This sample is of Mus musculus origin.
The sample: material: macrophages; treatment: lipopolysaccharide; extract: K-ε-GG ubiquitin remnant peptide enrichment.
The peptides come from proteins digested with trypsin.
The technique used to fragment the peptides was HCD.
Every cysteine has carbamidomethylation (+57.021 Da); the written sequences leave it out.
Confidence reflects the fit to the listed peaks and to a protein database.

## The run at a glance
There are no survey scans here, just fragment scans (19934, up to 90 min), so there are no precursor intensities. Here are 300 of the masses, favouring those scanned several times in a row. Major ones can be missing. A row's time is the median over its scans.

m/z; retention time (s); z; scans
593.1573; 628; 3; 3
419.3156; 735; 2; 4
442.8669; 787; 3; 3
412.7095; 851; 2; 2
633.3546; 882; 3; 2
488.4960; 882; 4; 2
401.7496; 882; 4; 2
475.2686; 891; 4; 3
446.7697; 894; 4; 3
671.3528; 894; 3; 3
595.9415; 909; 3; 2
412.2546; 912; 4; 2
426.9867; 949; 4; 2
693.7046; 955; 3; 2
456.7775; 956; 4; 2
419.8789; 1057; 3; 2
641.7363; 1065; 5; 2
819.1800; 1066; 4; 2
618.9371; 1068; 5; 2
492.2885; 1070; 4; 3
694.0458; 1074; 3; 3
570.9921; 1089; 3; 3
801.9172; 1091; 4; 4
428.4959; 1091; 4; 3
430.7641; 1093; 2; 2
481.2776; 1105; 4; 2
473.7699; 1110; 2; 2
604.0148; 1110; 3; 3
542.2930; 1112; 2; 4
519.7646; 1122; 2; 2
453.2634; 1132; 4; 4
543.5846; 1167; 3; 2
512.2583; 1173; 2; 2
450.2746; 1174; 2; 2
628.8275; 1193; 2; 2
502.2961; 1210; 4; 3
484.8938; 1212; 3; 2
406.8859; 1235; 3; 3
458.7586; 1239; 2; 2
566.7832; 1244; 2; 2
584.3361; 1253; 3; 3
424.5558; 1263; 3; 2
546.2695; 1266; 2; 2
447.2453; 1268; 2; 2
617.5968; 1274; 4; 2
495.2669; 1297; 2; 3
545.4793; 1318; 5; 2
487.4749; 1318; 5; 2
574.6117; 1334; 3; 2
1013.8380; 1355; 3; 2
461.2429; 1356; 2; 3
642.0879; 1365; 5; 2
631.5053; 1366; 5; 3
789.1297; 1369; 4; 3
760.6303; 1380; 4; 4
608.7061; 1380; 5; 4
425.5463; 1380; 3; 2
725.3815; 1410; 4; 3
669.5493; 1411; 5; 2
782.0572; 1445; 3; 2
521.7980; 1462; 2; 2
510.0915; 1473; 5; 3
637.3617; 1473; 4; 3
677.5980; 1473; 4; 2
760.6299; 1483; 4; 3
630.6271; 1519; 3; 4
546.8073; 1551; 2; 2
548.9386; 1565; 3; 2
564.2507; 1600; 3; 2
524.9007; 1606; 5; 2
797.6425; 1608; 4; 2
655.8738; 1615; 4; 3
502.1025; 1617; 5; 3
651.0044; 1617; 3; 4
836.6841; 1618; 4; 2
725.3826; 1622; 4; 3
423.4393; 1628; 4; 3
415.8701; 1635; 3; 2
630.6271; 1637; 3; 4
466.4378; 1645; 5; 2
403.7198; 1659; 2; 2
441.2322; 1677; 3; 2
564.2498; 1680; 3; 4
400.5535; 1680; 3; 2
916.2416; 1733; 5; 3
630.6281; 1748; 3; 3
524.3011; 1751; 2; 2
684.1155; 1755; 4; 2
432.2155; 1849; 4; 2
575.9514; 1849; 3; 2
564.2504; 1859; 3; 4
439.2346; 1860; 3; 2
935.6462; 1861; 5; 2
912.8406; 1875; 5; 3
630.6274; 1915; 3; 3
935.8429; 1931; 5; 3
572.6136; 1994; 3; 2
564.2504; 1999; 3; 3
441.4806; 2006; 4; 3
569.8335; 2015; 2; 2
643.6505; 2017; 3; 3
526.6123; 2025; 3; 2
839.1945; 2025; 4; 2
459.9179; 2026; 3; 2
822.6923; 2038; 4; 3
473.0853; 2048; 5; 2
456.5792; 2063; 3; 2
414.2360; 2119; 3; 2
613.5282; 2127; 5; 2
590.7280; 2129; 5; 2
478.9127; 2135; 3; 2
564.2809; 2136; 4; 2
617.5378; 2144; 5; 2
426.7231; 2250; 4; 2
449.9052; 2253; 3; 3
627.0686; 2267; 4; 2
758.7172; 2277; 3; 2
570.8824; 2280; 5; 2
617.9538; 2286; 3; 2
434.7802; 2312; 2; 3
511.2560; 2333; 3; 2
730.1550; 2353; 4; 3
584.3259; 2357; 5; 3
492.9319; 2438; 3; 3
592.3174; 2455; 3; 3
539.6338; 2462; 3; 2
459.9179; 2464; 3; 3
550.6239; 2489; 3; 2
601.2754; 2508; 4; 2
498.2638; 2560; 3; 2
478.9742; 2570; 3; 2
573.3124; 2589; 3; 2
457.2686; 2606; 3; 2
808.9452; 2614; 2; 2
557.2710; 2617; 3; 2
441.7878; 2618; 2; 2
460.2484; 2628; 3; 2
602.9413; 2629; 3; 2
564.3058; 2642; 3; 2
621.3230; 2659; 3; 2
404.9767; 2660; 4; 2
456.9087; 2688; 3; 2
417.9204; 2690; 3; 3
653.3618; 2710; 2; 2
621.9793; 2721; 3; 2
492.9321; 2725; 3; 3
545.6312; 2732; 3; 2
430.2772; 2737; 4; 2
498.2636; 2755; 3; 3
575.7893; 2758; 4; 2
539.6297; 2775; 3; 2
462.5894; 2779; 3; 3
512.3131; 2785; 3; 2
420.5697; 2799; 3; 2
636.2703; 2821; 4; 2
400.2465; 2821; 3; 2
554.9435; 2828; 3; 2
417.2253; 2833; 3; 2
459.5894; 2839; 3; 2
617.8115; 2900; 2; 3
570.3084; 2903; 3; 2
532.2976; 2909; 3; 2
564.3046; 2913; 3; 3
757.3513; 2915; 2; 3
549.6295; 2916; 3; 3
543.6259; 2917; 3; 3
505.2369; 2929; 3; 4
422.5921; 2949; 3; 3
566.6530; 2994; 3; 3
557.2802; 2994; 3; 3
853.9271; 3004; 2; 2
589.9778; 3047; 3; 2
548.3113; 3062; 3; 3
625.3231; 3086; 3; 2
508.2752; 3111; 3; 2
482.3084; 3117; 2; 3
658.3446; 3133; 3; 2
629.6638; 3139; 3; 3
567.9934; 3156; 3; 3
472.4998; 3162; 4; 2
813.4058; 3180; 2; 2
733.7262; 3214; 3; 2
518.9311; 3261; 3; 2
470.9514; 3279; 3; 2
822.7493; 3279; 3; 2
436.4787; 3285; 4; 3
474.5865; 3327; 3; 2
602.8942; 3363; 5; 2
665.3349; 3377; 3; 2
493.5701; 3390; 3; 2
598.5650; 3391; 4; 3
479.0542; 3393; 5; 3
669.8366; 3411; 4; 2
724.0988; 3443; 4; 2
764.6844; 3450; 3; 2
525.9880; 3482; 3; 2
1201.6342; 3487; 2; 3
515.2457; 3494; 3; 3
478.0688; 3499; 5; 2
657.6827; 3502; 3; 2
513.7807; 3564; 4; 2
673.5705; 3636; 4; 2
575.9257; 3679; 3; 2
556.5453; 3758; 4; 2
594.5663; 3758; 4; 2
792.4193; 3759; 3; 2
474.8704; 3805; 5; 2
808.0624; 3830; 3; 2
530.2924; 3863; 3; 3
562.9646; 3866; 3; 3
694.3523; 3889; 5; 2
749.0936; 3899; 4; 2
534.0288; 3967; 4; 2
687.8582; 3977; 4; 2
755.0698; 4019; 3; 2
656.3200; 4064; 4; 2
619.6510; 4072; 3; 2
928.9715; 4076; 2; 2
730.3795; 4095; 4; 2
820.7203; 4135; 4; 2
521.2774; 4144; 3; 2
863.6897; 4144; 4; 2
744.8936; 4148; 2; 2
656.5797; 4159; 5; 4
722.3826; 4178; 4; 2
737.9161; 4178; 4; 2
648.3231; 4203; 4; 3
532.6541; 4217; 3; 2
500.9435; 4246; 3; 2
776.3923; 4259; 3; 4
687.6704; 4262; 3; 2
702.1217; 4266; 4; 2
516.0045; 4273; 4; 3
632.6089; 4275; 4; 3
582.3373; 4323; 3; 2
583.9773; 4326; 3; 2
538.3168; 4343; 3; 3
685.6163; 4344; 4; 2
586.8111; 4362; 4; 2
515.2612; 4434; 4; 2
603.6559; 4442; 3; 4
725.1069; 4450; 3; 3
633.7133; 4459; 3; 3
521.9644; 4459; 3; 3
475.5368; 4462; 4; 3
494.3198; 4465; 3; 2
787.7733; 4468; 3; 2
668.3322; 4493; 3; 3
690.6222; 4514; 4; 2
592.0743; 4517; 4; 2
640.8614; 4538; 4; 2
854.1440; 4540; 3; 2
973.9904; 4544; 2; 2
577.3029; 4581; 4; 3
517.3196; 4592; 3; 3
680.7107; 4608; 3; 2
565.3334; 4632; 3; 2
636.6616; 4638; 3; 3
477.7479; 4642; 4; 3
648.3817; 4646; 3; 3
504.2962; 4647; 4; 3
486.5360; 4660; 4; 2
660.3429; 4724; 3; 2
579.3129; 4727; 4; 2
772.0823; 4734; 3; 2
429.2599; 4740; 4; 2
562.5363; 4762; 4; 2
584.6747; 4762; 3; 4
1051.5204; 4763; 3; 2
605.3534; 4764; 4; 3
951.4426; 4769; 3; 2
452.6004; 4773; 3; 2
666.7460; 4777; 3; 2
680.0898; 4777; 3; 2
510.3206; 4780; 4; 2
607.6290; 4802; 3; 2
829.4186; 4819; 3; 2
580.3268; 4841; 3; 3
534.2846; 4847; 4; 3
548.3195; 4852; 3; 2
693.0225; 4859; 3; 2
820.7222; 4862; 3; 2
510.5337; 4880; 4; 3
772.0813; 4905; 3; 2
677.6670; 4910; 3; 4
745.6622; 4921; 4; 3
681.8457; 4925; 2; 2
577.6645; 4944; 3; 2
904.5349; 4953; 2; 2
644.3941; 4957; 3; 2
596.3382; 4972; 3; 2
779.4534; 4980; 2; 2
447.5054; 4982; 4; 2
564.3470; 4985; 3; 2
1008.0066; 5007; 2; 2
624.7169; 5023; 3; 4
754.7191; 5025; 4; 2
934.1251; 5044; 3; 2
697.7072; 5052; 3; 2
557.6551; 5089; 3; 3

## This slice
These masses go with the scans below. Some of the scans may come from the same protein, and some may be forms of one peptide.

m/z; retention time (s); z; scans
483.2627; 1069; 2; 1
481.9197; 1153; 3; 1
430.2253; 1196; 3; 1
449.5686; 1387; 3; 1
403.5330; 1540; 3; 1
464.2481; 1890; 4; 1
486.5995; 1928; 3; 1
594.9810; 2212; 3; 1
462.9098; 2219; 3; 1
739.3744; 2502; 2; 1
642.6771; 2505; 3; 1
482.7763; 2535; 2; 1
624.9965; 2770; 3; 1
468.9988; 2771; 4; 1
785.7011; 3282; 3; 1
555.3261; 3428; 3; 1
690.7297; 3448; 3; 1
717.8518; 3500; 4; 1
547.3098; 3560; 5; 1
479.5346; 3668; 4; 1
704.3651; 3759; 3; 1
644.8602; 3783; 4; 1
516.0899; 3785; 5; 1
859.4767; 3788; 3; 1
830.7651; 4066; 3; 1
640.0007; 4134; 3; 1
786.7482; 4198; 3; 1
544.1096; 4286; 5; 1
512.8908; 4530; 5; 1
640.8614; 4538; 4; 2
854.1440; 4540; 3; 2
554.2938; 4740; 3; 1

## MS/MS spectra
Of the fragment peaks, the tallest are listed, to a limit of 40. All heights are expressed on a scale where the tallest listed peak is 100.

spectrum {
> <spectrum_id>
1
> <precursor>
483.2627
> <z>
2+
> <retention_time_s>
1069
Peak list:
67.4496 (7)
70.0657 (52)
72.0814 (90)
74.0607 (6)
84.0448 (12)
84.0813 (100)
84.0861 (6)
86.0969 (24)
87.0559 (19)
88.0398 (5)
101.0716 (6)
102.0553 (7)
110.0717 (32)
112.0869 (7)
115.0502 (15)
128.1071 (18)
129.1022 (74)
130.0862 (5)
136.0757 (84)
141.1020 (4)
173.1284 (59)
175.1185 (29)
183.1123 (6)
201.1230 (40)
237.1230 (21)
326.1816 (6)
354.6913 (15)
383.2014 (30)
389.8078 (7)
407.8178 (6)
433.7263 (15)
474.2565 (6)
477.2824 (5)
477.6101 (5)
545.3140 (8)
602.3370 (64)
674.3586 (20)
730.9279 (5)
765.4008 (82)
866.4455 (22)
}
Possible sequences:
- VTYGQK[+114.0429]R: firm
Ions assigned:
y1 175.1185
y3 545.3140
y4 602.3370
y5 765.4008
y5++ 383.2014
y6 866.4455
y6++ 433.7263
b2 201.1230
b2-H2O 183.1123
a2 173.1284
prec-H2O++ 474.2565
V immonium 72.0814
T immonium 74.0607
Q-NH3 immonium 84.0448
Q immonium 101.0716
R-NH3 immonium 112.0869
Y immonium 136.0757

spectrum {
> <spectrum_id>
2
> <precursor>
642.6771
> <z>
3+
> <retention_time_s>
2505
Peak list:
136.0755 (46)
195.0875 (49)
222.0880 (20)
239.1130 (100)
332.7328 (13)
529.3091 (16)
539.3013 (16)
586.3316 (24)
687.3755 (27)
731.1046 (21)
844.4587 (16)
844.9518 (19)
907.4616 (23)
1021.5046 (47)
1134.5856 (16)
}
Possible sequences:
- THPTIK[+114.0429]INGYTGPGTVR: good
Ions assigned:
y5 529.3091
y6 586.3316
y7 687.3755
y9 907.4616
y10 1021.5046
y11 1134.5856
y15++ 844.4587
b2 239.1130
Y immonium 136.0755

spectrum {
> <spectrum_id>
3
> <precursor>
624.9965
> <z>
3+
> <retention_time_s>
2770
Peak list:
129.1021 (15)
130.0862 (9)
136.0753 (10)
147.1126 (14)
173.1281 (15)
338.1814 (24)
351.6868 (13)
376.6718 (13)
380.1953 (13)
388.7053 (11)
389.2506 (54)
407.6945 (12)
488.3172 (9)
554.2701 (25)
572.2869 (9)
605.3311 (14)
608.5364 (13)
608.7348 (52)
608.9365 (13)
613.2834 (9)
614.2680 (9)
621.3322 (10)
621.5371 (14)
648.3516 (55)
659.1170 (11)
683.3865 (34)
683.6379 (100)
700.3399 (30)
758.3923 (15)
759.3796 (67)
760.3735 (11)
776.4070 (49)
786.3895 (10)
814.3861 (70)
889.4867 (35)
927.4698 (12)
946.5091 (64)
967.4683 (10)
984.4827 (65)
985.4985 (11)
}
Possible sequences:
- SIHSFQNLGIQCVK[+114.0429]K: firm
Ions assigned:
y1 147.1126
y2 389.2506
y3 488.3172
y4 648.3516
y5 776.4070
y5++ 388.7053
y6 889.4867
y7 946.5091
b3 338.1814
b5 572.2869
b6 700.3399
b7 814.3861
b7++ 407.6945
b8 927.4698
b9 984.4827
y1-H2O 129.1021
y1-NH3 130.0862
y5-NH3 759.3796
y5-NH3++ 380.1953
b5-H2O 554.2701
b9-NH3 967.4683
a2 173.1281
a7 786.3895

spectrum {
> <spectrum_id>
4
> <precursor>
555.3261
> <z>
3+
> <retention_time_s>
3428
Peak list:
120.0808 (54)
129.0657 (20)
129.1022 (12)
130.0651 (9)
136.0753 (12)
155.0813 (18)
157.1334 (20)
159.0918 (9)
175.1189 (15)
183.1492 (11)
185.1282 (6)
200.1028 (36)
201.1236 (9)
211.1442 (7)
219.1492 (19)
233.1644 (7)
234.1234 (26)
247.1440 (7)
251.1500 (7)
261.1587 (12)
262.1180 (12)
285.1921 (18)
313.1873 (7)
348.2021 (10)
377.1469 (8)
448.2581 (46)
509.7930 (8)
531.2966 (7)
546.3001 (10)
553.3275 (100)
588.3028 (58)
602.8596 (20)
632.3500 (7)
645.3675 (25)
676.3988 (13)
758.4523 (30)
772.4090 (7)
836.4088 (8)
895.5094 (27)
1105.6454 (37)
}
Possible sequences:
- AGAIFVPIHLVK[+114.0429]ER: firm
Ions assigned:
y1 175.1189
y3 546.3001
y4 645.3675
y5 758.4523
y6 895.5094
y6++ 448.2581
y8 1105.6454
y8++ 553.3275
y9++ 602.8596
y10++ 676.3988
b2 129.0657
b3 200.1028
b4 313.1873
a4 285.1921
int. AI-CO 157.1334
int. PI-CO 183.1492
int. AI 185.1282
int. PI 211.1442
int. FV-CO 219.1492
int. IF-CO 233.1644
int. FV 247.1440
int. IH 251.1500
int. IF 261.1587
int. PIH 348.2021
F immonium 120.0808

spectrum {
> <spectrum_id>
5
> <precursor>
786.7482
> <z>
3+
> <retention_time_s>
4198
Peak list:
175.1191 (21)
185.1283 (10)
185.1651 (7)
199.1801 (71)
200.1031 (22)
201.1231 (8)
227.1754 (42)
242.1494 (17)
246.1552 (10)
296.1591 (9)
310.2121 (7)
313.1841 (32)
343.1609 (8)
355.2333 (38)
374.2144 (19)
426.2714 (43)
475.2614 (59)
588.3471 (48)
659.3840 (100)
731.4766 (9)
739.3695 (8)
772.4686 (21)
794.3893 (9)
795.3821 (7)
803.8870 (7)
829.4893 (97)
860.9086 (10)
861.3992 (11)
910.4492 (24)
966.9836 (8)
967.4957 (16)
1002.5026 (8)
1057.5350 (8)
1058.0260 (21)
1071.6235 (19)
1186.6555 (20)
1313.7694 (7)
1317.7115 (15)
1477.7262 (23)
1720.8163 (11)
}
Possible sequences:
- LLQAIVDQCMDK[+114.0429]GIALTQAR: firm
Ions assigned:
y1 175.1191
y2 246.1552
y3 374.2144
y4 475.2614
y5 588.3471
y6 659.3840
y7 772.4686
y8 829.4893
y9 1071.6235
y10 1186.6555
y12 1477.7262
y12++ 739.3695
y14 1720.8163
y14++ 860.9086
y15++ 910.4492
y16++ 966.9836
y17++ 1002.5026
b2 227.1754
b3 355.2333
b4 426.2714
y13-H2O++ 794.3893
y18-H2O++ 1057.5350
y18-NH3++ 1058.0260
a2 199.1801
int. AI 185.1283
int. QA 200.1031
int. LQ 242.1494
int. VDQ 343.1609

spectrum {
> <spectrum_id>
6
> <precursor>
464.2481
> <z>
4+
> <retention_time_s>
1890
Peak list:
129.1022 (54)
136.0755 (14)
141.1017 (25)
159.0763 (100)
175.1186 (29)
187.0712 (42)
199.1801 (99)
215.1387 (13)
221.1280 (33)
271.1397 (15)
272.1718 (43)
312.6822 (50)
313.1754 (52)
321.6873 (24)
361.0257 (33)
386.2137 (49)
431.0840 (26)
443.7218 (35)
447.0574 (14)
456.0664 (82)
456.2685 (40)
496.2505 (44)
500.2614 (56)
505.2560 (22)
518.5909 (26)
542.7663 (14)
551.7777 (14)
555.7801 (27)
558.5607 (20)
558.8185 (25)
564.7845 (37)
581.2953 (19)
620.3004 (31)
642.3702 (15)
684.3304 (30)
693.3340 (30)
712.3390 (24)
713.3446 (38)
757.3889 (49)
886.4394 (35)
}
Possible sequences:
- LLK[+114.0429]EQEIEDQKNPR: firm
Ions assigned:
y1 175.1186
y2 272.1718
y3 386.2137
y5 642.3702
y5++ 321.6873
y6 757.3889
y7 886.4394
y7++ 443.7218
y8++ 500.2614
y9++ 564.7845
y11++ 693.3340
y5-NH3++ 313.1754
y9-H2O++ 555.7801
y10-NH3++ 620.3004
y11-H2O++ 684.3304
a2 199.1801

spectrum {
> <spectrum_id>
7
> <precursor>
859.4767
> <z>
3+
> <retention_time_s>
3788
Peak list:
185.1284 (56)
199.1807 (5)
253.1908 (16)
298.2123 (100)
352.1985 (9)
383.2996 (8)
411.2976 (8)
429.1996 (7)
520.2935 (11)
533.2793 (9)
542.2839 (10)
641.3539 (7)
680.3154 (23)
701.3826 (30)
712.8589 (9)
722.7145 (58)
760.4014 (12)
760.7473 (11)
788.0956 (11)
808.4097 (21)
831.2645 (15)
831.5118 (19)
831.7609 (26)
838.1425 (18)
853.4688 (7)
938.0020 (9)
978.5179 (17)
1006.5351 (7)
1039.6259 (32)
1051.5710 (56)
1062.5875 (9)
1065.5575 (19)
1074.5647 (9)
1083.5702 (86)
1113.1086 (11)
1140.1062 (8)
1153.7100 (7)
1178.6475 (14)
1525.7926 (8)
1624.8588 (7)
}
Possible sequences:
- ALLLPGHHLVTVM[+15.9949]LSGIKCPTFR: firm
Ions assigned:
y4 520.2935
y5 680.3154
y6 808.4097
y8 978.5179
y9 1065.5575
y9++ 533.2793
y10 1178.6475
y13 1525.7926
y14 1624.8588
y16++ 938.0020
y17++ 1006.5351
y19++ 1083.5702
y20++ 1140.1062
b2 185.1284
b3 298.2123
b4 411.2976
y19-CH4SO++ 1051.5710
y19-H2O++ 1074.5647
a4 383.2996
prec-CH4SO+++ 838.1425
prec-H2O+++ 853.4688
int. PGHH 429.1996
int. PGHHL 542.2839
int. PGHHLV 641.3539

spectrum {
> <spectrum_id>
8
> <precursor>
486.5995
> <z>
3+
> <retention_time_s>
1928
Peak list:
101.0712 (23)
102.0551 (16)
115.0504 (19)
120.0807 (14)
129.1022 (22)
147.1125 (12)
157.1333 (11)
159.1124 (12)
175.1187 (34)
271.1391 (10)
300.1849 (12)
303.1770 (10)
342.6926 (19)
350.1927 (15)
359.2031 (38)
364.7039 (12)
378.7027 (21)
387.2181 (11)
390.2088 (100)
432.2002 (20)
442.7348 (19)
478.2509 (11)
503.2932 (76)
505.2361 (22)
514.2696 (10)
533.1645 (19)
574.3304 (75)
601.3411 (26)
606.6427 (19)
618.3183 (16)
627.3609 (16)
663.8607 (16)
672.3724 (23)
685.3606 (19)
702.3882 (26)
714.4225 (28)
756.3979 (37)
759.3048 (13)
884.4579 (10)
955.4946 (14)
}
Possible sequences:
- K[+114.0429]RDLEQAISQR: firm
Ions assigned:
y1 175.1187
y2 303.1770
y3 390.2088
y4 503.2932
y5 574.3304
y6 702.3882
b3 514.2696
b4 627.3609
b5 756.3979
b5++ 378.7027
b6 884.4579
b6++ 442.7348
b7 955.4946
b7++ 478.2509
y6-NH3 685.3606
y6-H2O++ 342.6926
Q immonium 101.0712
E immonium 102.0551

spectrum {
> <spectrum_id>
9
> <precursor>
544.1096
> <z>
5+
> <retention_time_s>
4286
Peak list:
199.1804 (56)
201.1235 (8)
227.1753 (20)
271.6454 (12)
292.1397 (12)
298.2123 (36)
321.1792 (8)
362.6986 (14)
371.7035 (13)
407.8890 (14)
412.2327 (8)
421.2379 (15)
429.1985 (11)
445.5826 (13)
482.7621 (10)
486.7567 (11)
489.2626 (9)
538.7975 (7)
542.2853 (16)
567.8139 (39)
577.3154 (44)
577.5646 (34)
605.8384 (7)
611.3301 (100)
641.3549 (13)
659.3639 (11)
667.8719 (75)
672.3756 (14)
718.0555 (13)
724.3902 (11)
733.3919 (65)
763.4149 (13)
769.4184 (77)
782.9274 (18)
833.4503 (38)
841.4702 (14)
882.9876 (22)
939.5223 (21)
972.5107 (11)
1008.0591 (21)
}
Possible sequences:
- ALLLPGHHLVTVMLSGIKCPTFRR: firm
Ions assigned:
y7++ 482.7621
y9++ 567.8139
y10++ 611.3301
y10+++ 407.8890
y11++ 667.8719
y11+++ 445.5826
y12++ 733.3919
y12+++ 489.2626
y13++ 782.9274
y14++ 833.4503
y15++ 882.9876
y16++ 939.5223
y17++ 1008.0591
y17+++ 672.3756
y18+++ 718.0555
y20+++ 769.4184
b3 298.2123
y5-NH3 659.3639
y12-H2O++ 724.3902
int. LL-CO 199.1804
int. VT 201.1235
int. LL 227.1753
int. PGH 292.1397
int. PGHH 429.1985
int. PGHHL 542.2853
int. PGHHLV 641.3549

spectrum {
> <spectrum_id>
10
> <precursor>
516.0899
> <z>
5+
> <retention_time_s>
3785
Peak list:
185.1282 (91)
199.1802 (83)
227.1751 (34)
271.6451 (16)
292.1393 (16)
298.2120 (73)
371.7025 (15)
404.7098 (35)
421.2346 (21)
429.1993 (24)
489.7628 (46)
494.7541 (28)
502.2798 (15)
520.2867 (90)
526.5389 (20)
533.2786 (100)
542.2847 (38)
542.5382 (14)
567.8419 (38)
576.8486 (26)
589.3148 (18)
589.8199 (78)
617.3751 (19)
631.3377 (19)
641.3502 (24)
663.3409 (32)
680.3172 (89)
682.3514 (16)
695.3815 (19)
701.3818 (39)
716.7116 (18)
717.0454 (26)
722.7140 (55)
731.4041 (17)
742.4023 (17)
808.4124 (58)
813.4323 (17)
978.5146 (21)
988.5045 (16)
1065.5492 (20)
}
Same neutral mass as scan 7, in a different charge state and at about the same time. Shared peaks include that scan's b2, b3, y4, y5, y6, y8, y9 and y9++.
Possible sequences:
- ALLLPGHHLVTVM[+15.9949]LSGIKCPTFR: firm
Ions assigned:
y4 520.2867
y5 680.3172
y6 808.4124
y6++ 404.7098
y8 978.5146
y8++ 489.7628
y9 1065.5492
y9++ 533.2786
y10++ 589.8199
y11++ 663.3409
y14+++ 542.2847
y19+++ 722.7140
b2 185.1282
b3 298.2120
b11++ 576.8486
y4-H2O 502.2798
y11-CH4SO++ 631.3377
b11-H2O++ 567.8419
b12-H2O++ 617.3751
int. LL-CO 199.1802
int. LL 227.1751
int. PGH 292.1393
int. PGHH 429.1993
int. PGHHLV 641.3502

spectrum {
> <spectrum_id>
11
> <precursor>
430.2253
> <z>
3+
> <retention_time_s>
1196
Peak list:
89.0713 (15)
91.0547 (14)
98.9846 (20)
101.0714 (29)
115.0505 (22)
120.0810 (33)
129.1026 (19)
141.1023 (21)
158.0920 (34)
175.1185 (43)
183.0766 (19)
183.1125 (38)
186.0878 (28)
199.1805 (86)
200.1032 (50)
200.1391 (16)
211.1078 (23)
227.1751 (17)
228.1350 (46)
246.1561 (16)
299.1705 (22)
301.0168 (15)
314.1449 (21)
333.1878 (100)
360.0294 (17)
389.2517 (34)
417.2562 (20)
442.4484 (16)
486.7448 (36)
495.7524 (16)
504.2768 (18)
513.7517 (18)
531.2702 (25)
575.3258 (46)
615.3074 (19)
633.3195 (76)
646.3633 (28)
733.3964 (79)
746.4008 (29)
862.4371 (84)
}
Possible sequences:
- LNAQESAK[+114.0429]SAR: firm
Ions assigned:
y1 175.1185
y2 246.1561
y3 333.1878
y4 575.3258
y5 646.3633
y6 733.3964
y7 862.4371
y8++ 495.7524
y9++ 531.2702
b2 228.1350
b3 299.1705
y1-NH3 158.0920
y8-H2O++ 486.7448
b2-NH3 211.1078
a2 200.1391
int. NA 186.0878
int. AQ 200.1032
int. NAQ 314.1449
Q immonium 101.0714

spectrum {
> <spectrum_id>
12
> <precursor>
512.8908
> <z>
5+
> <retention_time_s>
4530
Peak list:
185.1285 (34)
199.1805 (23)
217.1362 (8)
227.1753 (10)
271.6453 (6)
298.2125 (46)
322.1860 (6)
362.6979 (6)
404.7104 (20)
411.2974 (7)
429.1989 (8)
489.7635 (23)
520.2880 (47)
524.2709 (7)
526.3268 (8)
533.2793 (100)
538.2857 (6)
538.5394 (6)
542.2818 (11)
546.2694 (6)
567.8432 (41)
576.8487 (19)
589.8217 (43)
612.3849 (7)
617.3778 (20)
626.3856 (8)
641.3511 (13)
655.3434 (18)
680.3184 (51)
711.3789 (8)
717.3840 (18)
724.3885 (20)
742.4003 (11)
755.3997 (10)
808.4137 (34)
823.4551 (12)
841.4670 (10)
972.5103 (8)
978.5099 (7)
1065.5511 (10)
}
Against scan 7, this peptide measures about 15.99 Da lighter. Shared peaks include that scan's b2, b3, b4, y4, y5, y6, y9 and y9++.
Possible sequences:
- ALLLPGHHLVTVMLSGIKCPTFR: firm
Ions assigned:
y2 322.1860
y4 520.2880
y5 680.3184
y6 808.4137
y6++ 404.7104
y8++ 489.7635
y9 1065.5511
y9++ 533.2793
y10++ 589.8217
y11++ 655.3434
y13++ 755.3997
y19+++ 717.3840
b2 185.1285
b3 298.2125
b4 411.2974
b10++ 526.3268
b11++ 576.8487
b12++ 626.3856
y9-H2O++ 524.2709
b11-H2O++ 567.8432
b12-H2O++ 617.3778
int. LL-CO 199.1805
int. LL 227.1753
int. PGHH 429.1989
int. PGHHL 542.2818
int. PGHHLV 641.3511

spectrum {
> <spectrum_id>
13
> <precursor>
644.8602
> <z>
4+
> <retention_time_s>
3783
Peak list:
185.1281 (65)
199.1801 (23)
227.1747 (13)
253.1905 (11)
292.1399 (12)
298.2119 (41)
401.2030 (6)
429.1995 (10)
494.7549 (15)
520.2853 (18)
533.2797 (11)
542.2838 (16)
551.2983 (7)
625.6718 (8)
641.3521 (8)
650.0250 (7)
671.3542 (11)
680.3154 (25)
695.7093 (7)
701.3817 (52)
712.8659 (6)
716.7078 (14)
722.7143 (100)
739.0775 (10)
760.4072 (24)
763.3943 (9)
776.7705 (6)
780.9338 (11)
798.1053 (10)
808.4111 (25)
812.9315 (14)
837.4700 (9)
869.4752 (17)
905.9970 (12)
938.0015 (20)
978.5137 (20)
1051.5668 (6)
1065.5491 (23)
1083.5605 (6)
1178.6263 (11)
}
Same neutral mass as scan 10, at another charge and at about the same time. The peaks in common include that scan's y4, y5, y6, y8, y9, y9++, y14+++ and y19+++.
Possible sequences:
- ALLLPGHHLVTVM[+15.9949]LSGIKCPTFR: firm
Ions assigned:
y4 520.2853
y5 680.3154
y6 808.4111
y8 978.5137
y9 1065.5491
y9++ 533.2797
y10 1178.6263
y12++ 712.8659
y13++ 763.3943
y14++ 812.9315
y14+++ 542.2838
y15++ 869.4752
y16++ 938.0015
y16+++ 625.6718
y17+++ 671.3542
y19++ 1083.5605
y19+++ 722.7143
y20+++ 760.4072
y21+++ 798.1053
b2 185.1281
b3 298.2119
y14-CH4SO++ 780.9338
y15-CH4SO++ 837.4700
y16-CH4SO++ 905.9970
y19-CH4SO++ 1051.5668
int. LL-CO 199.1801
int. LL 227.1747
int. PGH 292.1399
int. PGHH 429.1995
int. PGHHLV 641.3521

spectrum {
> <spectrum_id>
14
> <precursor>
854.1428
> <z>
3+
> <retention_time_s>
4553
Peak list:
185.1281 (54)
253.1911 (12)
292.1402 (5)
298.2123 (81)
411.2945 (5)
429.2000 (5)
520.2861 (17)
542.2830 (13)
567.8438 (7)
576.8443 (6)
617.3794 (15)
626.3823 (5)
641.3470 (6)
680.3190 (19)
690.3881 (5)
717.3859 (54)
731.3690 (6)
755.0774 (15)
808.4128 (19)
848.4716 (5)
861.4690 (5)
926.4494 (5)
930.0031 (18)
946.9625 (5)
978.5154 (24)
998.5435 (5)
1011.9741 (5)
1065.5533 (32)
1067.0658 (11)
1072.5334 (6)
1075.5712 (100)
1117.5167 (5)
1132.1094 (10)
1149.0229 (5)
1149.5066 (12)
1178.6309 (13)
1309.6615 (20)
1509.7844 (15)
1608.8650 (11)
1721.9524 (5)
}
The same neutral mass as scan 12, in a different charge state and at about the same time. Recurring here: scan 12's b3, b4, b11++, b12++, y4, y5, y6 and y9.
Possible sequences:
- ALLLPGHHLVTVMLSGIKCPTFR: firm
Ions assigned:
y4 520.2861
y5 680.3190
y6 808.4128
y8 978.5154
y9 1065.5533
y10 1178.6309
y11 1309.6615
y13 1509.7844
y14 1608.8650
y15 1721.9524
y15++ 861.4690
y16++ 930.0031
y17++ 998.5435
y19++ 1075.5712
y20++ 1132.1094
y20+++ 755.0774
b2 185.1281
b3 298.2123
b4 411.2945
b11++ 576.8443
b12++ 626.3823
y19-NH3++ 1067.0658
b11-H2O++ 567.8438
b12-H2O++ 617.3794
prec-NH3+++ 848.4716
int. PGH 292.1402
int. PGHH 429.2000
int. PGHHL 542.2830
int. PGHHLV 641.3470

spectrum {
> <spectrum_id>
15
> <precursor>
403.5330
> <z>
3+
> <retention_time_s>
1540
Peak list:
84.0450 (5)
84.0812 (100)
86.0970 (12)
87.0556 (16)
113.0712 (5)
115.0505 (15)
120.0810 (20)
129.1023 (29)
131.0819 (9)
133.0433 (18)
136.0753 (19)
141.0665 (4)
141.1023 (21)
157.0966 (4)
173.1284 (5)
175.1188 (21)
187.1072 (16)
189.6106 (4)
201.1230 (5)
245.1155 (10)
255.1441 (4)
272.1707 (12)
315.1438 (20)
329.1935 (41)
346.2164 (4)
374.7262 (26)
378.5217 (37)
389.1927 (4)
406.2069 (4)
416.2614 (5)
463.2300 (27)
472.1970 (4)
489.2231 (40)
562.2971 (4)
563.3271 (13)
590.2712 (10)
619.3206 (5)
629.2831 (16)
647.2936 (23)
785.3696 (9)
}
Possible sequences:
- K[+114.0429]YGVGTCGPR: firm
Ions assigned:
y1 175.1188
y2 272.1707
y3 329.1935
y4 489.2231
y4++ 245.1155
y5 590.2712
y6 647.2936
b2 406.2069
b3 463.2300
b4 562.2971
b5 619.3206
y2-NH3 255.1441
y4-NH3 472.1970
y6-H2O 629.2831
y6-H2O++ 315.1438
y8-H2O 785.3696
int. GV-CO 129.1023
int. GV 157.0966
C(cam) immonium 133.0433
Y immonium 136.0753

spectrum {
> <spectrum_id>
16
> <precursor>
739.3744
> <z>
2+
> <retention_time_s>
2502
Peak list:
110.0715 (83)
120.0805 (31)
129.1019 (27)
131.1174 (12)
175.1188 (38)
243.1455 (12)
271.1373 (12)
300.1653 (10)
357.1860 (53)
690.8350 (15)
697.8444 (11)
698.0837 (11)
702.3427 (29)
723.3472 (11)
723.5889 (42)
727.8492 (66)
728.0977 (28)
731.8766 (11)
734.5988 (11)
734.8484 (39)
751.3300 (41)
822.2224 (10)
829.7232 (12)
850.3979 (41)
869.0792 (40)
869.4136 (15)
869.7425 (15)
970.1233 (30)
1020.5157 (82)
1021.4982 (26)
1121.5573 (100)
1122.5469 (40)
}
Possible sequences:
- NK[+114.0429]TGLVSSTWDR: good
Ions assigned:
y1 175.1188
y6 751.3300
y7 850.3979
y9 1020.5157
y10 1121.5573
b2 357.1860

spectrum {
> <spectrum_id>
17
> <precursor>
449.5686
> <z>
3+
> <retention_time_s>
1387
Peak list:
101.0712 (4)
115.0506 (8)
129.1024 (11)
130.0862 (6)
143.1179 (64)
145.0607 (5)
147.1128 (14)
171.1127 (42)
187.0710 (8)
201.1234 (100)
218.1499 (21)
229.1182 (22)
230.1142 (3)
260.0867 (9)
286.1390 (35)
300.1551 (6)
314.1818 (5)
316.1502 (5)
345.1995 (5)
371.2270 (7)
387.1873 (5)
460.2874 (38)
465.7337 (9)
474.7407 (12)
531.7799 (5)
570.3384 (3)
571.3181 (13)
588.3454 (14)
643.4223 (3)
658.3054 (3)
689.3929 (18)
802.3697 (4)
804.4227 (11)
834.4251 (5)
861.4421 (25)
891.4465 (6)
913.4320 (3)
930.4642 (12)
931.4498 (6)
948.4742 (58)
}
Possible sequences:
- VADISGDTQK[+114.0429]AK: firm
Ions assigned:
y1 147.1128
y2 218.1499
y3 460.2874
y4 588.3454
y5 689.3929
y5++ 345.1995
y6 804.4227
y7 861.4421
y8 948.4742
y8++ 474.7407
b2 171.1127
b3 286.1390
b7 658.3054
y1-H2O 129.1024
y1-NH3 130.0862
y2-NH3 201.1234
y4-H2O 570.3384
y4-NH3 571.3181
y8-H2O 930.4642
y8-NH3 931.4498
y8-H2O++ 465.7337
a2 143.1179
int. SG 145.0607
int. AD 187.0710
int. DI 229.1182
int. TQ 230.1142
int. SGD 260.0867
int. ADI 300.1551
int. K[+114.0429]A 314.1818
int. DIS 316.1502
int. ADIS 387.1873
Q immonium 101.0712

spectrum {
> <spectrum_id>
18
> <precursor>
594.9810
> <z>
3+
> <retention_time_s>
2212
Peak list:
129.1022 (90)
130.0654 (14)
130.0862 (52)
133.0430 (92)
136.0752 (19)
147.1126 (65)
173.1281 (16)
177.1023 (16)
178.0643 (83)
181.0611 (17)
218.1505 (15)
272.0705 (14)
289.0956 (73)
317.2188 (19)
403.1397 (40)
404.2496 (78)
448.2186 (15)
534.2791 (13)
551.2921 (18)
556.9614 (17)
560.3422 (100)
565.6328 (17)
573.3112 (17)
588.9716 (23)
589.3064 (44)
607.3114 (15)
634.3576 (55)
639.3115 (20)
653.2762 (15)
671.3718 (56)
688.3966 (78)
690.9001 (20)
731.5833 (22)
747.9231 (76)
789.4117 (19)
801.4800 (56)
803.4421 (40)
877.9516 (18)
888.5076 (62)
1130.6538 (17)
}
Possible sequences:
- CQNIHK[+114.0429]SLQGVSGLK: firm
Ions assigned:
y1 147.1126
y3 317.2188
y4 404.2496
y6 560.3422
y7 688.3966
y8 801.4800
y9 888.5076
y10 1130.6538
y11++ 634.3576
y12++ 690.9001
y13++ 747.9231
b2 289.0956
b3 403.1397
b5 653.2762
b6++ 448.2186
y1-H2O 129.1022
y1-NH3 130.0862
y7-NH3 671.3718
y14-NH3++ 803.4421
b2-NH3 272.0705
a1 133.0430
prec-H2O+++ 588.9716
prec-NH3+++ 589.3064

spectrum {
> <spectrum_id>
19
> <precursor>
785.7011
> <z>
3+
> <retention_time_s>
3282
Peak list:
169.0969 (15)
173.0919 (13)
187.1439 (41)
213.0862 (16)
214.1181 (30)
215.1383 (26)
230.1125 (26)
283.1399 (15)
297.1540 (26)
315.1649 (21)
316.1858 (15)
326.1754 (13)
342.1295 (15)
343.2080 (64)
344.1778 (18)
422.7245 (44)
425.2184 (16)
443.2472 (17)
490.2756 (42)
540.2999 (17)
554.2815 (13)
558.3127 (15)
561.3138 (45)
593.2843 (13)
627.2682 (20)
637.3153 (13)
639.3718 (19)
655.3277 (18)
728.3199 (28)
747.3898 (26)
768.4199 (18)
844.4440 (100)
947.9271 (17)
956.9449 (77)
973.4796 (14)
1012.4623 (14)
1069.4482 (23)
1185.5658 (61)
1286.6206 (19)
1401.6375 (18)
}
Possible sequences:
- AAATQPDGK[+114.0429]DTPDEPWAFPAR: firm
Ions assigned:
y3 343.2080
y4 490.2756
y5 561.3138
y6 747.3898
y7 844.4440
y7++ 422.7245
y8 973.4796
y10 1185.5658
y10++ 593.2843
y11 1286.6206
y12 1401.6375
y16++ 956.9449
b3 214.1181
b4 315.1649
y16-H2O++ 947.9271
y17-NH3++ 1012.4623
b4-H2O 297.1540
b5-H2O 425.2184
int. PA 169.0969
int. AT 173.0919
int. PD 213.0862
int. TQ 230.1125
int. PDE 342.1295
int. PDGK[+114.0429]D 627.2682
int. PDGK[+114.0429]DT 728.3199

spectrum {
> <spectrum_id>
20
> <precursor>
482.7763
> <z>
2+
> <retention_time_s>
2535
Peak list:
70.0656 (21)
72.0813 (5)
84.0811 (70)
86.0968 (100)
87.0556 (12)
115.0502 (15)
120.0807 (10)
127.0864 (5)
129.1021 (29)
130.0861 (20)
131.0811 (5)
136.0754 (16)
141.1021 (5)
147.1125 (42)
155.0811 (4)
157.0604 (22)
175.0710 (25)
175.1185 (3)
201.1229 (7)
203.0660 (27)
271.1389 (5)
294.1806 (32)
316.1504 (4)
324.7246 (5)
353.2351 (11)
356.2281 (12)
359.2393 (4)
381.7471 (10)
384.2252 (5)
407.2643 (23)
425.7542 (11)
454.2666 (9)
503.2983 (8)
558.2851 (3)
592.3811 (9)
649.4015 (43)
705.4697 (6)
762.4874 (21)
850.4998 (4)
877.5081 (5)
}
Possible sequences:
- SDIK[+114.0429]LFK: firm
Ions assigned:
y1 147.1125
y2 294.1806
y3 407.2643
y4 649.4015
y5 762.4874
y5++ 381.7471
y6 877.5081
b2 203.0660
b3 316.1504
b4 558.2851
y1-H2O 129.1021
y1-NH3 130.0861
a2 175.0710
int. IK[+114.0429] 356.2281
int. K[+114.0429]LF 503.2983
K-NH3 immonium 84.0811
L/I immonium 86.0968
F immonium 120.0807

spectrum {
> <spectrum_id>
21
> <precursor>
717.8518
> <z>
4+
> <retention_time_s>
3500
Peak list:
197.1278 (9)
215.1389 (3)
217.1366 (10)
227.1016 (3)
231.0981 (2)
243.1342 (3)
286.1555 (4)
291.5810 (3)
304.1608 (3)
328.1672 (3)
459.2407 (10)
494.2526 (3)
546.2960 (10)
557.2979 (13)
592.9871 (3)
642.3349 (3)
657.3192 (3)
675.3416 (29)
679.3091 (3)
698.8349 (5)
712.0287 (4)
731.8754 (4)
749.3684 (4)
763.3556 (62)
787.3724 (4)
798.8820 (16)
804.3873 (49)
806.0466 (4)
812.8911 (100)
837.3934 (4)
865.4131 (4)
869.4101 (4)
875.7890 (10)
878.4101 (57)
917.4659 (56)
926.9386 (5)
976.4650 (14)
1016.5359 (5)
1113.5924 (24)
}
Possible sequences:
- VWAHYEERPVEEVMPVLEEK[+114.0429]ER: firm
Ions assigned:
y2 304.1608
y3 546.2960
y4 675.3416
y5 804.3873
y6 917.4659
y6++ 459.2407
y7 1016.5359
y8 1113.5924
y8++ 557.2979
b2 286.1555
b4 494.2526
b5 657.3192
b11++ 698.8349
b12++ 763.3556
b13++ 812.8911
b14++ 878.4101
b15++ 926.9386
b16++ 976.4650
b14-H2O++ 869.4101
int. PV 197.1278
int. LE-CO 215.1389
int. LE 243.1342
int. VMP 328.1672

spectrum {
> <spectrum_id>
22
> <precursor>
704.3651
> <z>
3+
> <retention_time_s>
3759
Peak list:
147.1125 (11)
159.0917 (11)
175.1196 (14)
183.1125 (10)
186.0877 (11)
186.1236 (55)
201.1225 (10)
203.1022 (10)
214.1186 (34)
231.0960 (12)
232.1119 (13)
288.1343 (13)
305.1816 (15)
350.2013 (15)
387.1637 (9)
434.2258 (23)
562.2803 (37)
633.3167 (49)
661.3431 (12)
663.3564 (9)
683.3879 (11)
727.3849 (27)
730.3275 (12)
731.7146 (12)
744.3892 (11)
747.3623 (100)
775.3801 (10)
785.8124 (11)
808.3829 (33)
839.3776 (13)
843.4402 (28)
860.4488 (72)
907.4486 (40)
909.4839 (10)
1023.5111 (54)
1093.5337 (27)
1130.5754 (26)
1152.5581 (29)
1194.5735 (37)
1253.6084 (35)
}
Possible sequences:
- QFQK[+114.0429]VITEYLNAQESAK: firm
Ions assigned:
y1 147.1125
y3 305.1816
y4 434.2258
y5 562.2803
y6 633.3167
y7 747.3623
y8 860.4488
y9 1023.5111
y10 1152.5581
y11 1253.6084
y2-NH3 201.1225
y7-NH3 730.3275
y15-H2O++ 909.4839
b3-NH3 387.1637
b5-H2O 727.3849
int. NA 186.0877
int. TE-CO 203.1022
int. TE 231.0960

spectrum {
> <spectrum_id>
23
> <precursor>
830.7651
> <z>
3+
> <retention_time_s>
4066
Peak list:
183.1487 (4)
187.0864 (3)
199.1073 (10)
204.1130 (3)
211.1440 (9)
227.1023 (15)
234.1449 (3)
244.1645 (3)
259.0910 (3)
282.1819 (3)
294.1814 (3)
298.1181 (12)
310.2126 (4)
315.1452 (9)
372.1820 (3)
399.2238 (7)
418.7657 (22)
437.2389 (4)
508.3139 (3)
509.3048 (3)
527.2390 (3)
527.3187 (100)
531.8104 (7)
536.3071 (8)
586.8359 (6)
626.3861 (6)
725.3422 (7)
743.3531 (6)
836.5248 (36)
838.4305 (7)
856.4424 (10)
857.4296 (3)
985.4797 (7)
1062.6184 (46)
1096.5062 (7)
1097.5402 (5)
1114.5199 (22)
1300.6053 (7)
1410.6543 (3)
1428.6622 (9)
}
Possible sequences:
- EK[+114.0429]EELIEEWQPEPLVPPVSK: firm
Ions assigned:
y2 234.1449
y5 527.3187
y6 626.3861
y8 836.5248
y8++ 418.7657
y10 1062.6184
y10++ 531.8104
b2 372.1820
b5 743.3531
b6 856.4424
b7 985.4797
b8 1114.5199
b9 1300.6053
b10 1428.6622
y5-H2O 509.3048
y11-H2O++ 586.8359
b5-H2O 725.3422
b6-H2O 838.4305
b8-H2O 1096.5062
b10-H2O 1410.6543
int. PL-CO 183.1487
int. PE-CO 199.1073
int. PL 211.1440
int. PE 227.1023
int. EE 259.0910
int. VPP 294.1814
int. PLV 310.2126
int. WQ 315.1452
int. PEPL 437.2389
int. PEPLV 536.3071

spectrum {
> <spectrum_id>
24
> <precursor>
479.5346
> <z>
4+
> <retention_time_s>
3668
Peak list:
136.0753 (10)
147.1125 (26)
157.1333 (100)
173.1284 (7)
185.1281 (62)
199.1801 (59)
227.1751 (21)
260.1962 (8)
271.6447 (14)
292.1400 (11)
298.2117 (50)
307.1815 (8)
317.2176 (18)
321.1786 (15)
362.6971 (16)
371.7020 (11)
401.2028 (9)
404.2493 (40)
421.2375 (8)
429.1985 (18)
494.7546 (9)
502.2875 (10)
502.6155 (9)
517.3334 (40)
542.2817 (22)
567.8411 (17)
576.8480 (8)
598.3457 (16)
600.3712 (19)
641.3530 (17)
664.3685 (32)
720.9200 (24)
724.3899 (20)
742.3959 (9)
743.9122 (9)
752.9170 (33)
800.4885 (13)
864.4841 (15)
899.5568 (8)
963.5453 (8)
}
Relative to scan 7, the neutral mass is about 661.30 Da lighter. Recurring here: scan 7's b2 and b3. Shifted by that mass: scan 7's y6 to 147.1125 (y1 here), y8 to 317.2176 (y3 here), y9 to 404.2493 (y4 here), y13 to 864.4841 (y8 here), y14 to 963.5453 (y9 here).
Possible sequences:
- ALLLPGHHLVTVM[+15.9949]LSGIK: firm
Ions assigned:
y1 147.1125
y2 260.1962
y3 317.2176
y4 404.2493
y5 517.3334
y6 664.3685
y8 864.4841
y9 963.5453
y14++ 752.9170
b2 185.1281
b3 298.2117
b11++ 576.8480
y6-CH4SO 600.3712
y8-CH4SO 800.4885
y9-CH4SO 899.5568
y11-H2O++ 598.3457
y14-CH4SO++ 720.9200
y14-H2O++ 743.9122
b11-H2O++ 567.8411
a2 157.1333
int. LL-CO 199.1801
int. LL 227.1751
int. PGH 292.1400
int. PGHH 429.1985
int. PGHHL 542.2817
int. PGHHLV 641.3530

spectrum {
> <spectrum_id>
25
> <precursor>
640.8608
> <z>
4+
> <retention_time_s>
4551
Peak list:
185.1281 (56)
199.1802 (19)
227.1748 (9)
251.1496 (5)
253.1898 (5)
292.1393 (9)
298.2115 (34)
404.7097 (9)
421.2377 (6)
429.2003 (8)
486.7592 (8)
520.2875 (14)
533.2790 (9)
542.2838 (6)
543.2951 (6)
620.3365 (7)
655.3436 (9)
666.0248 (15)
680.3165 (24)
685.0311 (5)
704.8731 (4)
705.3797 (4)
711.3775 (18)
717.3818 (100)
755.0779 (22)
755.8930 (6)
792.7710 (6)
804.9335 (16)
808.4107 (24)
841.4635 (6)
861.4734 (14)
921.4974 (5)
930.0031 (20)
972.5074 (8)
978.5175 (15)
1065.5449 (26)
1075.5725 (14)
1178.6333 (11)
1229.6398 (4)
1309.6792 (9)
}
Same neutral mass as scan 12, at another charge and at about the same time. Shared peaks include that scan's y4, y5, y6, y6++, y9, y9++, y11++ and y19+++.
Possible sequences:
- ALLLPGHHLVTVMLSGIKCPTFR: firm
Ions assigned:
y4 520.2875
y5 680.3165
y6 808.4107
y6++ 404.7097
y7 921.4974
y8 978.5175
y9 1065.5449
y9++ 533.2790
y10 1178.6333
y11 1309.6792
y11++ 655.3436
y12++ 704.8731
y14++ 804.9335
y15++ 861.4734
y16++ 930.0031
y16+++ 620.3365
y17+++ 666.0248
y18+++ 685.0311
y19++ 1075.5725
y19+++ 717.3818
y20+++ 755.0779
y21+++ 792.7710
b2 185.1281
b3 298.2115
int. LL-CO 199.1802
int. LL 227.1748
int. HL 251.1496
int. PGH 292.1393
int. PGHH 429.2003
int. PGHHL 542.2838
y12++ isotope 705.3797

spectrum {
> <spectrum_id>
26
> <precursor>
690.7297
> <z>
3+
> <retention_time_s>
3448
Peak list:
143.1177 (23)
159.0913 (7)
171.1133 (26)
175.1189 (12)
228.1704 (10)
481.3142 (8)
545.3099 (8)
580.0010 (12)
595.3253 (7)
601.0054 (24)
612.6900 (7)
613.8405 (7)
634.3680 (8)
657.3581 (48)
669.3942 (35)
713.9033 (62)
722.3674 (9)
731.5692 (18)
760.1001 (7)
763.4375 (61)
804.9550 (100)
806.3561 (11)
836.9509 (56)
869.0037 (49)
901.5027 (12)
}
Possible sequences:
- GIVKM[+15.9949]VLSGCAIIVRGQPR: good
Ions assigned:
y1 175.1189
y11++ 613.8405
y12++ 657.3581
y13++ 713.9033
y14++ 763.4375
y15++ 836.9509
y16+++ 601.0054
b2 171.1133
b5 545.3099
b9 901.5027
y15-CH4SO++ 804.9550
b5-CH4SO 481.3142
a2 143.1177
prec-CH4SO+++ 669.3942
int. VK 228.1704

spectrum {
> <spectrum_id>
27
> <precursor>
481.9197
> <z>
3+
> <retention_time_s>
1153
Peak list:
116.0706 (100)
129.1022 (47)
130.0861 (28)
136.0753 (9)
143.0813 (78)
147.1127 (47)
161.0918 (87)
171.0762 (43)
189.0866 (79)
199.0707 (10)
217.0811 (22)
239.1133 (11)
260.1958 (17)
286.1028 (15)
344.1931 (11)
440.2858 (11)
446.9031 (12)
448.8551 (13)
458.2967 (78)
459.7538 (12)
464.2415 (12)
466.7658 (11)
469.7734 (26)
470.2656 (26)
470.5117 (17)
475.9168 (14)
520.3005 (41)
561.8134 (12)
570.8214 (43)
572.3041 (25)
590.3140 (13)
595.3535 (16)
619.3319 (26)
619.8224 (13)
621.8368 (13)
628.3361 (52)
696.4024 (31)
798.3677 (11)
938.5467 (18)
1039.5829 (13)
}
Possible sequences:
- STDTTK[+114.0429]THPTIK: firm
Ions assigned:
y1 147.1127
y2 260.1958
y4 458.2967
y5 595.3535
y6 696.4024
y7 938.5467
y7++ 469.7734
y8 1039.5829
y8++ 520.3005
y9++ 570.8214
y10++ 628.3361
b2 189.0866
y1-H2O 129.1022
y1-NH3 130.0861
y4-H2O 440.2858
y9-H2O++ 561.8134
y10-H2O++ 619.3319
y10-NH3++ 619.8224
b2-H2O 171.0762
b3-H2O 286.1028
a2 161.0918
prec-H2O+++ 475.9168
int. TD-H2O 199.0707
int. TD 217.0811
int. TH 239.1133
int. TK[+114.0429] 344.1931

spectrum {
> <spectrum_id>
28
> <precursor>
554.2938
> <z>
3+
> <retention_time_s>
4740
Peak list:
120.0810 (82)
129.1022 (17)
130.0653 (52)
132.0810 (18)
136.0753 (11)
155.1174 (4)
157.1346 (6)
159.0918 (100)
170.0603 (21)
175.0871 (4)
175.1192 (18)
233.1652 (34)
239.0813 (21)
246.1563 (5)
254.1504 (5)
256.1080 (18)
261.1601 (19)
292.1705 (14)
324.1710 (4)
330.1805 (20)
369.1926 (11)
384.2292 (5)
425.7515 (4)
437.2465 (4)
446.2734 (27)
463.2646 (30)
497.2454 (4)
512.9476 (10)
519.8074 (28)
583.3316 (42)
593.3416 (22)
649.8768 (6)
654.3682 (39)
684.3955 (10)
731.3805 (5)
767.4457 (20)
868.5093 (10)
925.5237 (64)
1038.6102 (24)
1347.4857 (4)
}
Possible sequences: no reliable match

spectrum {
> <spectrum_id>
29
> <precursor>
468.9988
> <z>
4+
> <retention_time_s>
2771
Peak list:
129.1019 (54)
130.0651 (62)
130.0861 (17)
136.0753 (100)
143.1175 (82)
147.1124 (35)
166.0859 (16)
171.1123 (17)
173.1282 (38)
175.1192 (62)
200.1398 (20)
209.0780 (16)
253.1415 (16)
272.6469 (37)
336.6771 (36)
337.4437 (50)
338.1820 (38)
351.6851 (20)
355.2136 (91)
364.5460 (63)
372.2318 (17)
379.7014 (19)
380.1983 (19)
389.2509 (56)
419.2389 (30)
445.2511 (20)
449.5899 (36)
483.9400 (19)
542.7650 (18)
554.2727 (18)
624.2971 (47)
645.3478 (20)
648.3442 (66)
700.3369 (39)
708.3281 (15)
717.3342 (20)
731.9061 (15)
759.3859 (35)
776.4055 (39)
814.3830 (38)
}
The same neutral mass as scan 3, at another charge and at about the same time. Recurring here: scan 3's b3, b6, b7, y1, y2, y4 and y5.
Possible sequences:
- SIHSFQNLGIQCVK[+114.0429]K: firm
Ions assigned:
y1 147.1124
y2 389.2509
y4 648.3442
y5 776.4055
y6++ 445.2511
b3 338.1820
b6 700.3369
b7 814.3830
y1-H2O 129.1019
y1-NH3 130.0861
y5-NH3 759.3859
y5-NH3++ 380.1983
b5-H2O 554.2727
a2 173.1282

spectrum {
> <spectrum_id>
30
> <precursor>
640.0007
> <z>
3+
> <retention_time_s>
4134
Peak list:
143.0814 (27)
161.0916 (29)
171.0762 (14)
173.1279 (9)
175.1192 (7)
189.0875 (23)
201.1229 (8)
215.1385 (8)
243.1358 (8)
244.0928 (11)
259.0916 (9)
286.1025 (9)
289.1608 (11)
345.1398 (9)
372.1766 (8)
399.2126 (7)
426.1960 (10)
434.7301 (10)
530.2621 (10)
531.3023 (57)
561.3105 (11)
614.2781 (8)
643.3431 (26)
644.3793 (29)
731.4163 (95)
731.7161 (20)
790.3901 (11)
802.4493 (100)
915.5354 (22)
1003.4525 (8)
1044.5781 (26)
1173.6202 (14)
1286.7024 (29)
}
Possible sequences:
- STDQTVLEELASIK[+114.0429]NR: firm
Ions assigned:
y1 175.1192
y2 289.1608
y3 531.3023
y4 644.3793
y5 731.4163
y6 802.4493
y7 915.5354
y8 1044.5781
y9 1173.6202
y10 1286.7024
b2 189.0875
b9 1003.4525
b2-H2O 171.0762
b3-H2O 286.1025
b6-H2O 614.2781
a2 161.0916
int. TV-CO 173.1279
int. TV 201.1229
int. LE-CO 215.1385
int. LE 243.1358
int. DQ 244.0928
int. EE 259.0916
int. TDQ 345.1398
int. LEE 372.1766

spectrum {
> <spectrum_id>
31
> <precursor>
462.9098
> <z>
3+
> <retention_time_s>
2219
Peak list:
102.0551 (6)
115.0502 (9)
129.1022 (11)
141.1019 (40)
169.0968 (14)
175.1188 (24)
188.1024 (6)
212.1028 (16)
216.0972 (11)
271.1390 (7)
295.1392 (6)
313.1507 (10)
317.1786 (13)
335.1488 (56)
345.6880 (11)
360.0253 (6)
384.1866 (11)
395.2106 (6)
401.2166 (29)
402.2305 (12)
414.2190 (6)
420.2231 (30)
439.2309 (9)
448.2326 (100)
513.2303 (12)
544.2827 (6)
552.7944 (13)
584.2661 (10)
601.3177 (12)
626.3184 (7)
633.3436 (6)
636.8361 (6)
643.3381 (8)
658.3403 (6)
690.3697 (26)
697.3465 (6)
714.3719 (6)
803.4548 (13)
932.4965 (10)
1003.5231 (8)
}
Possible sequences:
- APNTAELK[+114.0429]ICR: firm
Ions assigned:
y1 175.1188
y2 335.1488
y3 448.2326
y4 690.3697
y4++ 345.6880
y5 803.4548
y5++ 402.2305
y6 932.4965
y8++ 552.7944
y10++ 658.3403
y10+++ 439.2309
b2 169.0968
b4 384.1866
b6 584.2661
b7 697.3465
y8-NH3++ 544.2827
a2 141.1019
int. NT-CO 188.1024
int. PN 212.1028
int. NT 216.0972
int. PNT-H2O 295.1392
int. PNT 313.1507
int. PNTAE 513.2303
E immonium 102.0551

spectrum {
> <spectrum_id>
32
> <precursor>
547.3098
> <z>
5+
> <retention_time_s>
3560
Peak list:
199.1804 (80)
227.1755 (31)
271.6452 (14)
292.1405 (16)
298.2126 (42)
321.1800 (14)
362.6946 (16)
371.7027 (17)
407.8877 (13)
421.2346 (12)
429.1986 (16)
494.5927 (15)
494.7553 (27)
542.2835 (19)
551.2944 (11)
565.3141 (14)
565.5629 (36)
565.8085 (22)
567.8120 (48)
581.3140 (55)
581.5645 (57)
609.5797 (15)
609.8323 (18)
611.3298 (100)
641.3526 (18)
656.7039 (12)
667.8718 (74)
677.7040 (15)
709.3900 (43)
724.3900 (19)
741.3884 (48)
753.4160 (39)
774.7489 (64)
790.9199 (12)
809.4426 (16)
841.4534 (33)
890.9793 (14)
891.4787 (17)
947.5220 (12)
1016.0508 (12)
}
Compared with scan 9, this peptide measures about 16.00 Da heavier. Shared peaks include that scan's b3, y9++, y10++, y10+++ and y11++. Moved by the same mass, divided by the ion's charge: that scan's y12++ to 741.3884, y12+++ to 494.5927, y13++ to 790.9199, y14++ to 841.4534, y15++ to 890.9793.
Possible sequences:
- ALLLPGHHLVTVM[+15.9949]LSGIKCPTFRR: good
Ions assigned:
y9++ 567.8120
y10++ 611.3298
y10+++ 407.8877
y11++ 667.8718
y12++ 741.3884
y12+++ 494.5927
y13++ 790.9199
y14++ 841.4534
y15++ 890.9793
y16++ 947.5220
y17++ 1016.0508
y17+++ 677.7040
y20+++ 774.7489
b3 298.2126
y12-CH4SO++ 709.3900
y14-CH4SO++ 809.4426
int. LL-CO 199.1804
int. LL 227.1755
int. PGH 292.1405
int. PGHH 429.1986
int. PGHHL 542.2835
int. PGHHLV 641.3526
y15++ isotope 891.4787

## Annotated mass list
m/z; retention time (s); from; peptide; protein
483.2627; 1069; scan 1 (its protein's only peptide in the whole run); VTYGQK[+114.0429]R; Ddx1 (rests on one peptide)
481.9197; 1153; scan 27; STDTTK[+114.0429]THPTIK; Rela
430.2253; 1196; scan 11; LNAQESAK[+114.0429]SAR; Snd1
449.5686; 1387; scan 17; VADISGDTQK[+114.0429]AK; Snd1
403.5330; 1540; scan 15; K[+114.0429]YGVGTCGPR; Sptlc1
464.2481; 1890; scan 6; LLK[+114.0429]EQEIEDQKNPR; Sptlc1
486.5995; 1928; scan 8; K[+114.0429]RDLEQAISQR; Rela
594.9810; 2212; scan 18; CQNIHK[+114.0429]SLQGVSGLK; Sptlc1
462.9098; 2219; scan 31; APNTAELK[+114.0429]ICR; Rela
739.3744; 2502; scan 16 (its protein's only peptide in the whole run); NK[+114.0429]TGLVSSTWDR; Appl1 (rests on one peptide)
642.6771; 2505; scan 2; THPTIK[+114.0429]INGYTGPGTVR; Rela
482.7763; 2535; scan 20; SDIK[+114.0429]LFK; Sptlc1
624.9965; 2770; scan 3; SIHSFQNLGIQCVK[+114.0429]K; Rela
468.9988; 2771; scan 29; SIHSFQNLGIQCVK[+114.0429]K; Rela
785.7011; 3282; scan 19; AAATQPDGK[+114.0429]DTPDEPWAFPAR; Snd1
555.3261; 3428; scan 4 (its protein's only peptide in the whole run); AGAIFVPIHLVK[+114.0429]ER; Uncharacterized protein C15orf39 homolog (Q3TEI4) (rests on one peptide)
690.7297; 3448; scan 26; GIVKM[+15.9949]VLSGCAIIVRGQPR; Snd1
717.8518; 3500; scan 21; VWAHYEERPVEEVMPVLEEK[+114.0429]ER; Snd1
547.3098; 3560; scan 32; ALLLPGHHLVTVM[+15.9949]LSGIKCPTFRR; Snd1
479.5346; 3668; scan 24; ALLLPGHHLVTVM[+15.9949]LSGIK; Snd1
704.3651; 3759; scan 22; QFQK[+114.0429]VITEYLNAQESAK; Snd1
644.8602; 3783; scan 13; ALLLPGHHLVTVM[+15.9949]LSGIKCPTFR; Snd1
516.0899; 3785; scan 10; ALLLPGHHLVTVM[+15.9949]LSGIKCPTFR; Snd1
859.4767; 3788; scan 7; ALLLPGHHLVTVM[+15.9949]LSGIKCPTFR; Snd1
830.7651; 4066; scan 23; EK[+114.0429]EELIEEWQPEPLVPPVSK; Sptlc1
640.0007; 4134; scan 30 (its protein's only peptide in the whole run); STDQTVLEELASIK[+114.0429]NR; Ranbp9 (rests on one peptide)
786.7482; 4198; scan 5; LLQAIVDQCMDK[+114.0429]GIALTQAR; Sptlc1
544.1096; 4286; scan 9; ALLLPGHHLVTVMLSGIKCPTFRR; Snd1
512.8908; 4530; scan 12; ALLLPGHHLVTVMLSGIKCPTFR; Snd1
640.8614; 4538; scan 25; ALLLPGHHLVTVMLSGIKCPTFR; Snd1
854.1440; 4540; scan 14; ALLLPGHHLVTVMLSGIKCPTFR; Snd1
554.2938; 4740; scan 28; unlabelled; -

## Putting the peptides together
- Scans 2, 3, 8, 27, 29 and 31: 5 peptides of Transcription factor p65 (Rela, Q04207). These scans cover residues 51-73, 109-133 and 188-198 of its 549 residues.
- Scans 5, 6, 15, 18, 20 and 23: 6 peptides of Serine palmitoyltransferase 1 (Sptlc1, O35704). These scans cover residues 56-75, 127-136, 204-210, 220-233, 370-384 and 411-430 of its 473 residues.
- Scans 7, 9, 10, 11, 12, 13, 14, 17, 19, 21, 22, 24, 25, 26 and 32: 9 peptides of Staphylococcal nuclease domain-containing protein 1 (Snd1, Q78PY7). These scans cover residues 22-40, 63-83, 210-233, 504-515, 657-678 and 870-889 of its 910 residues.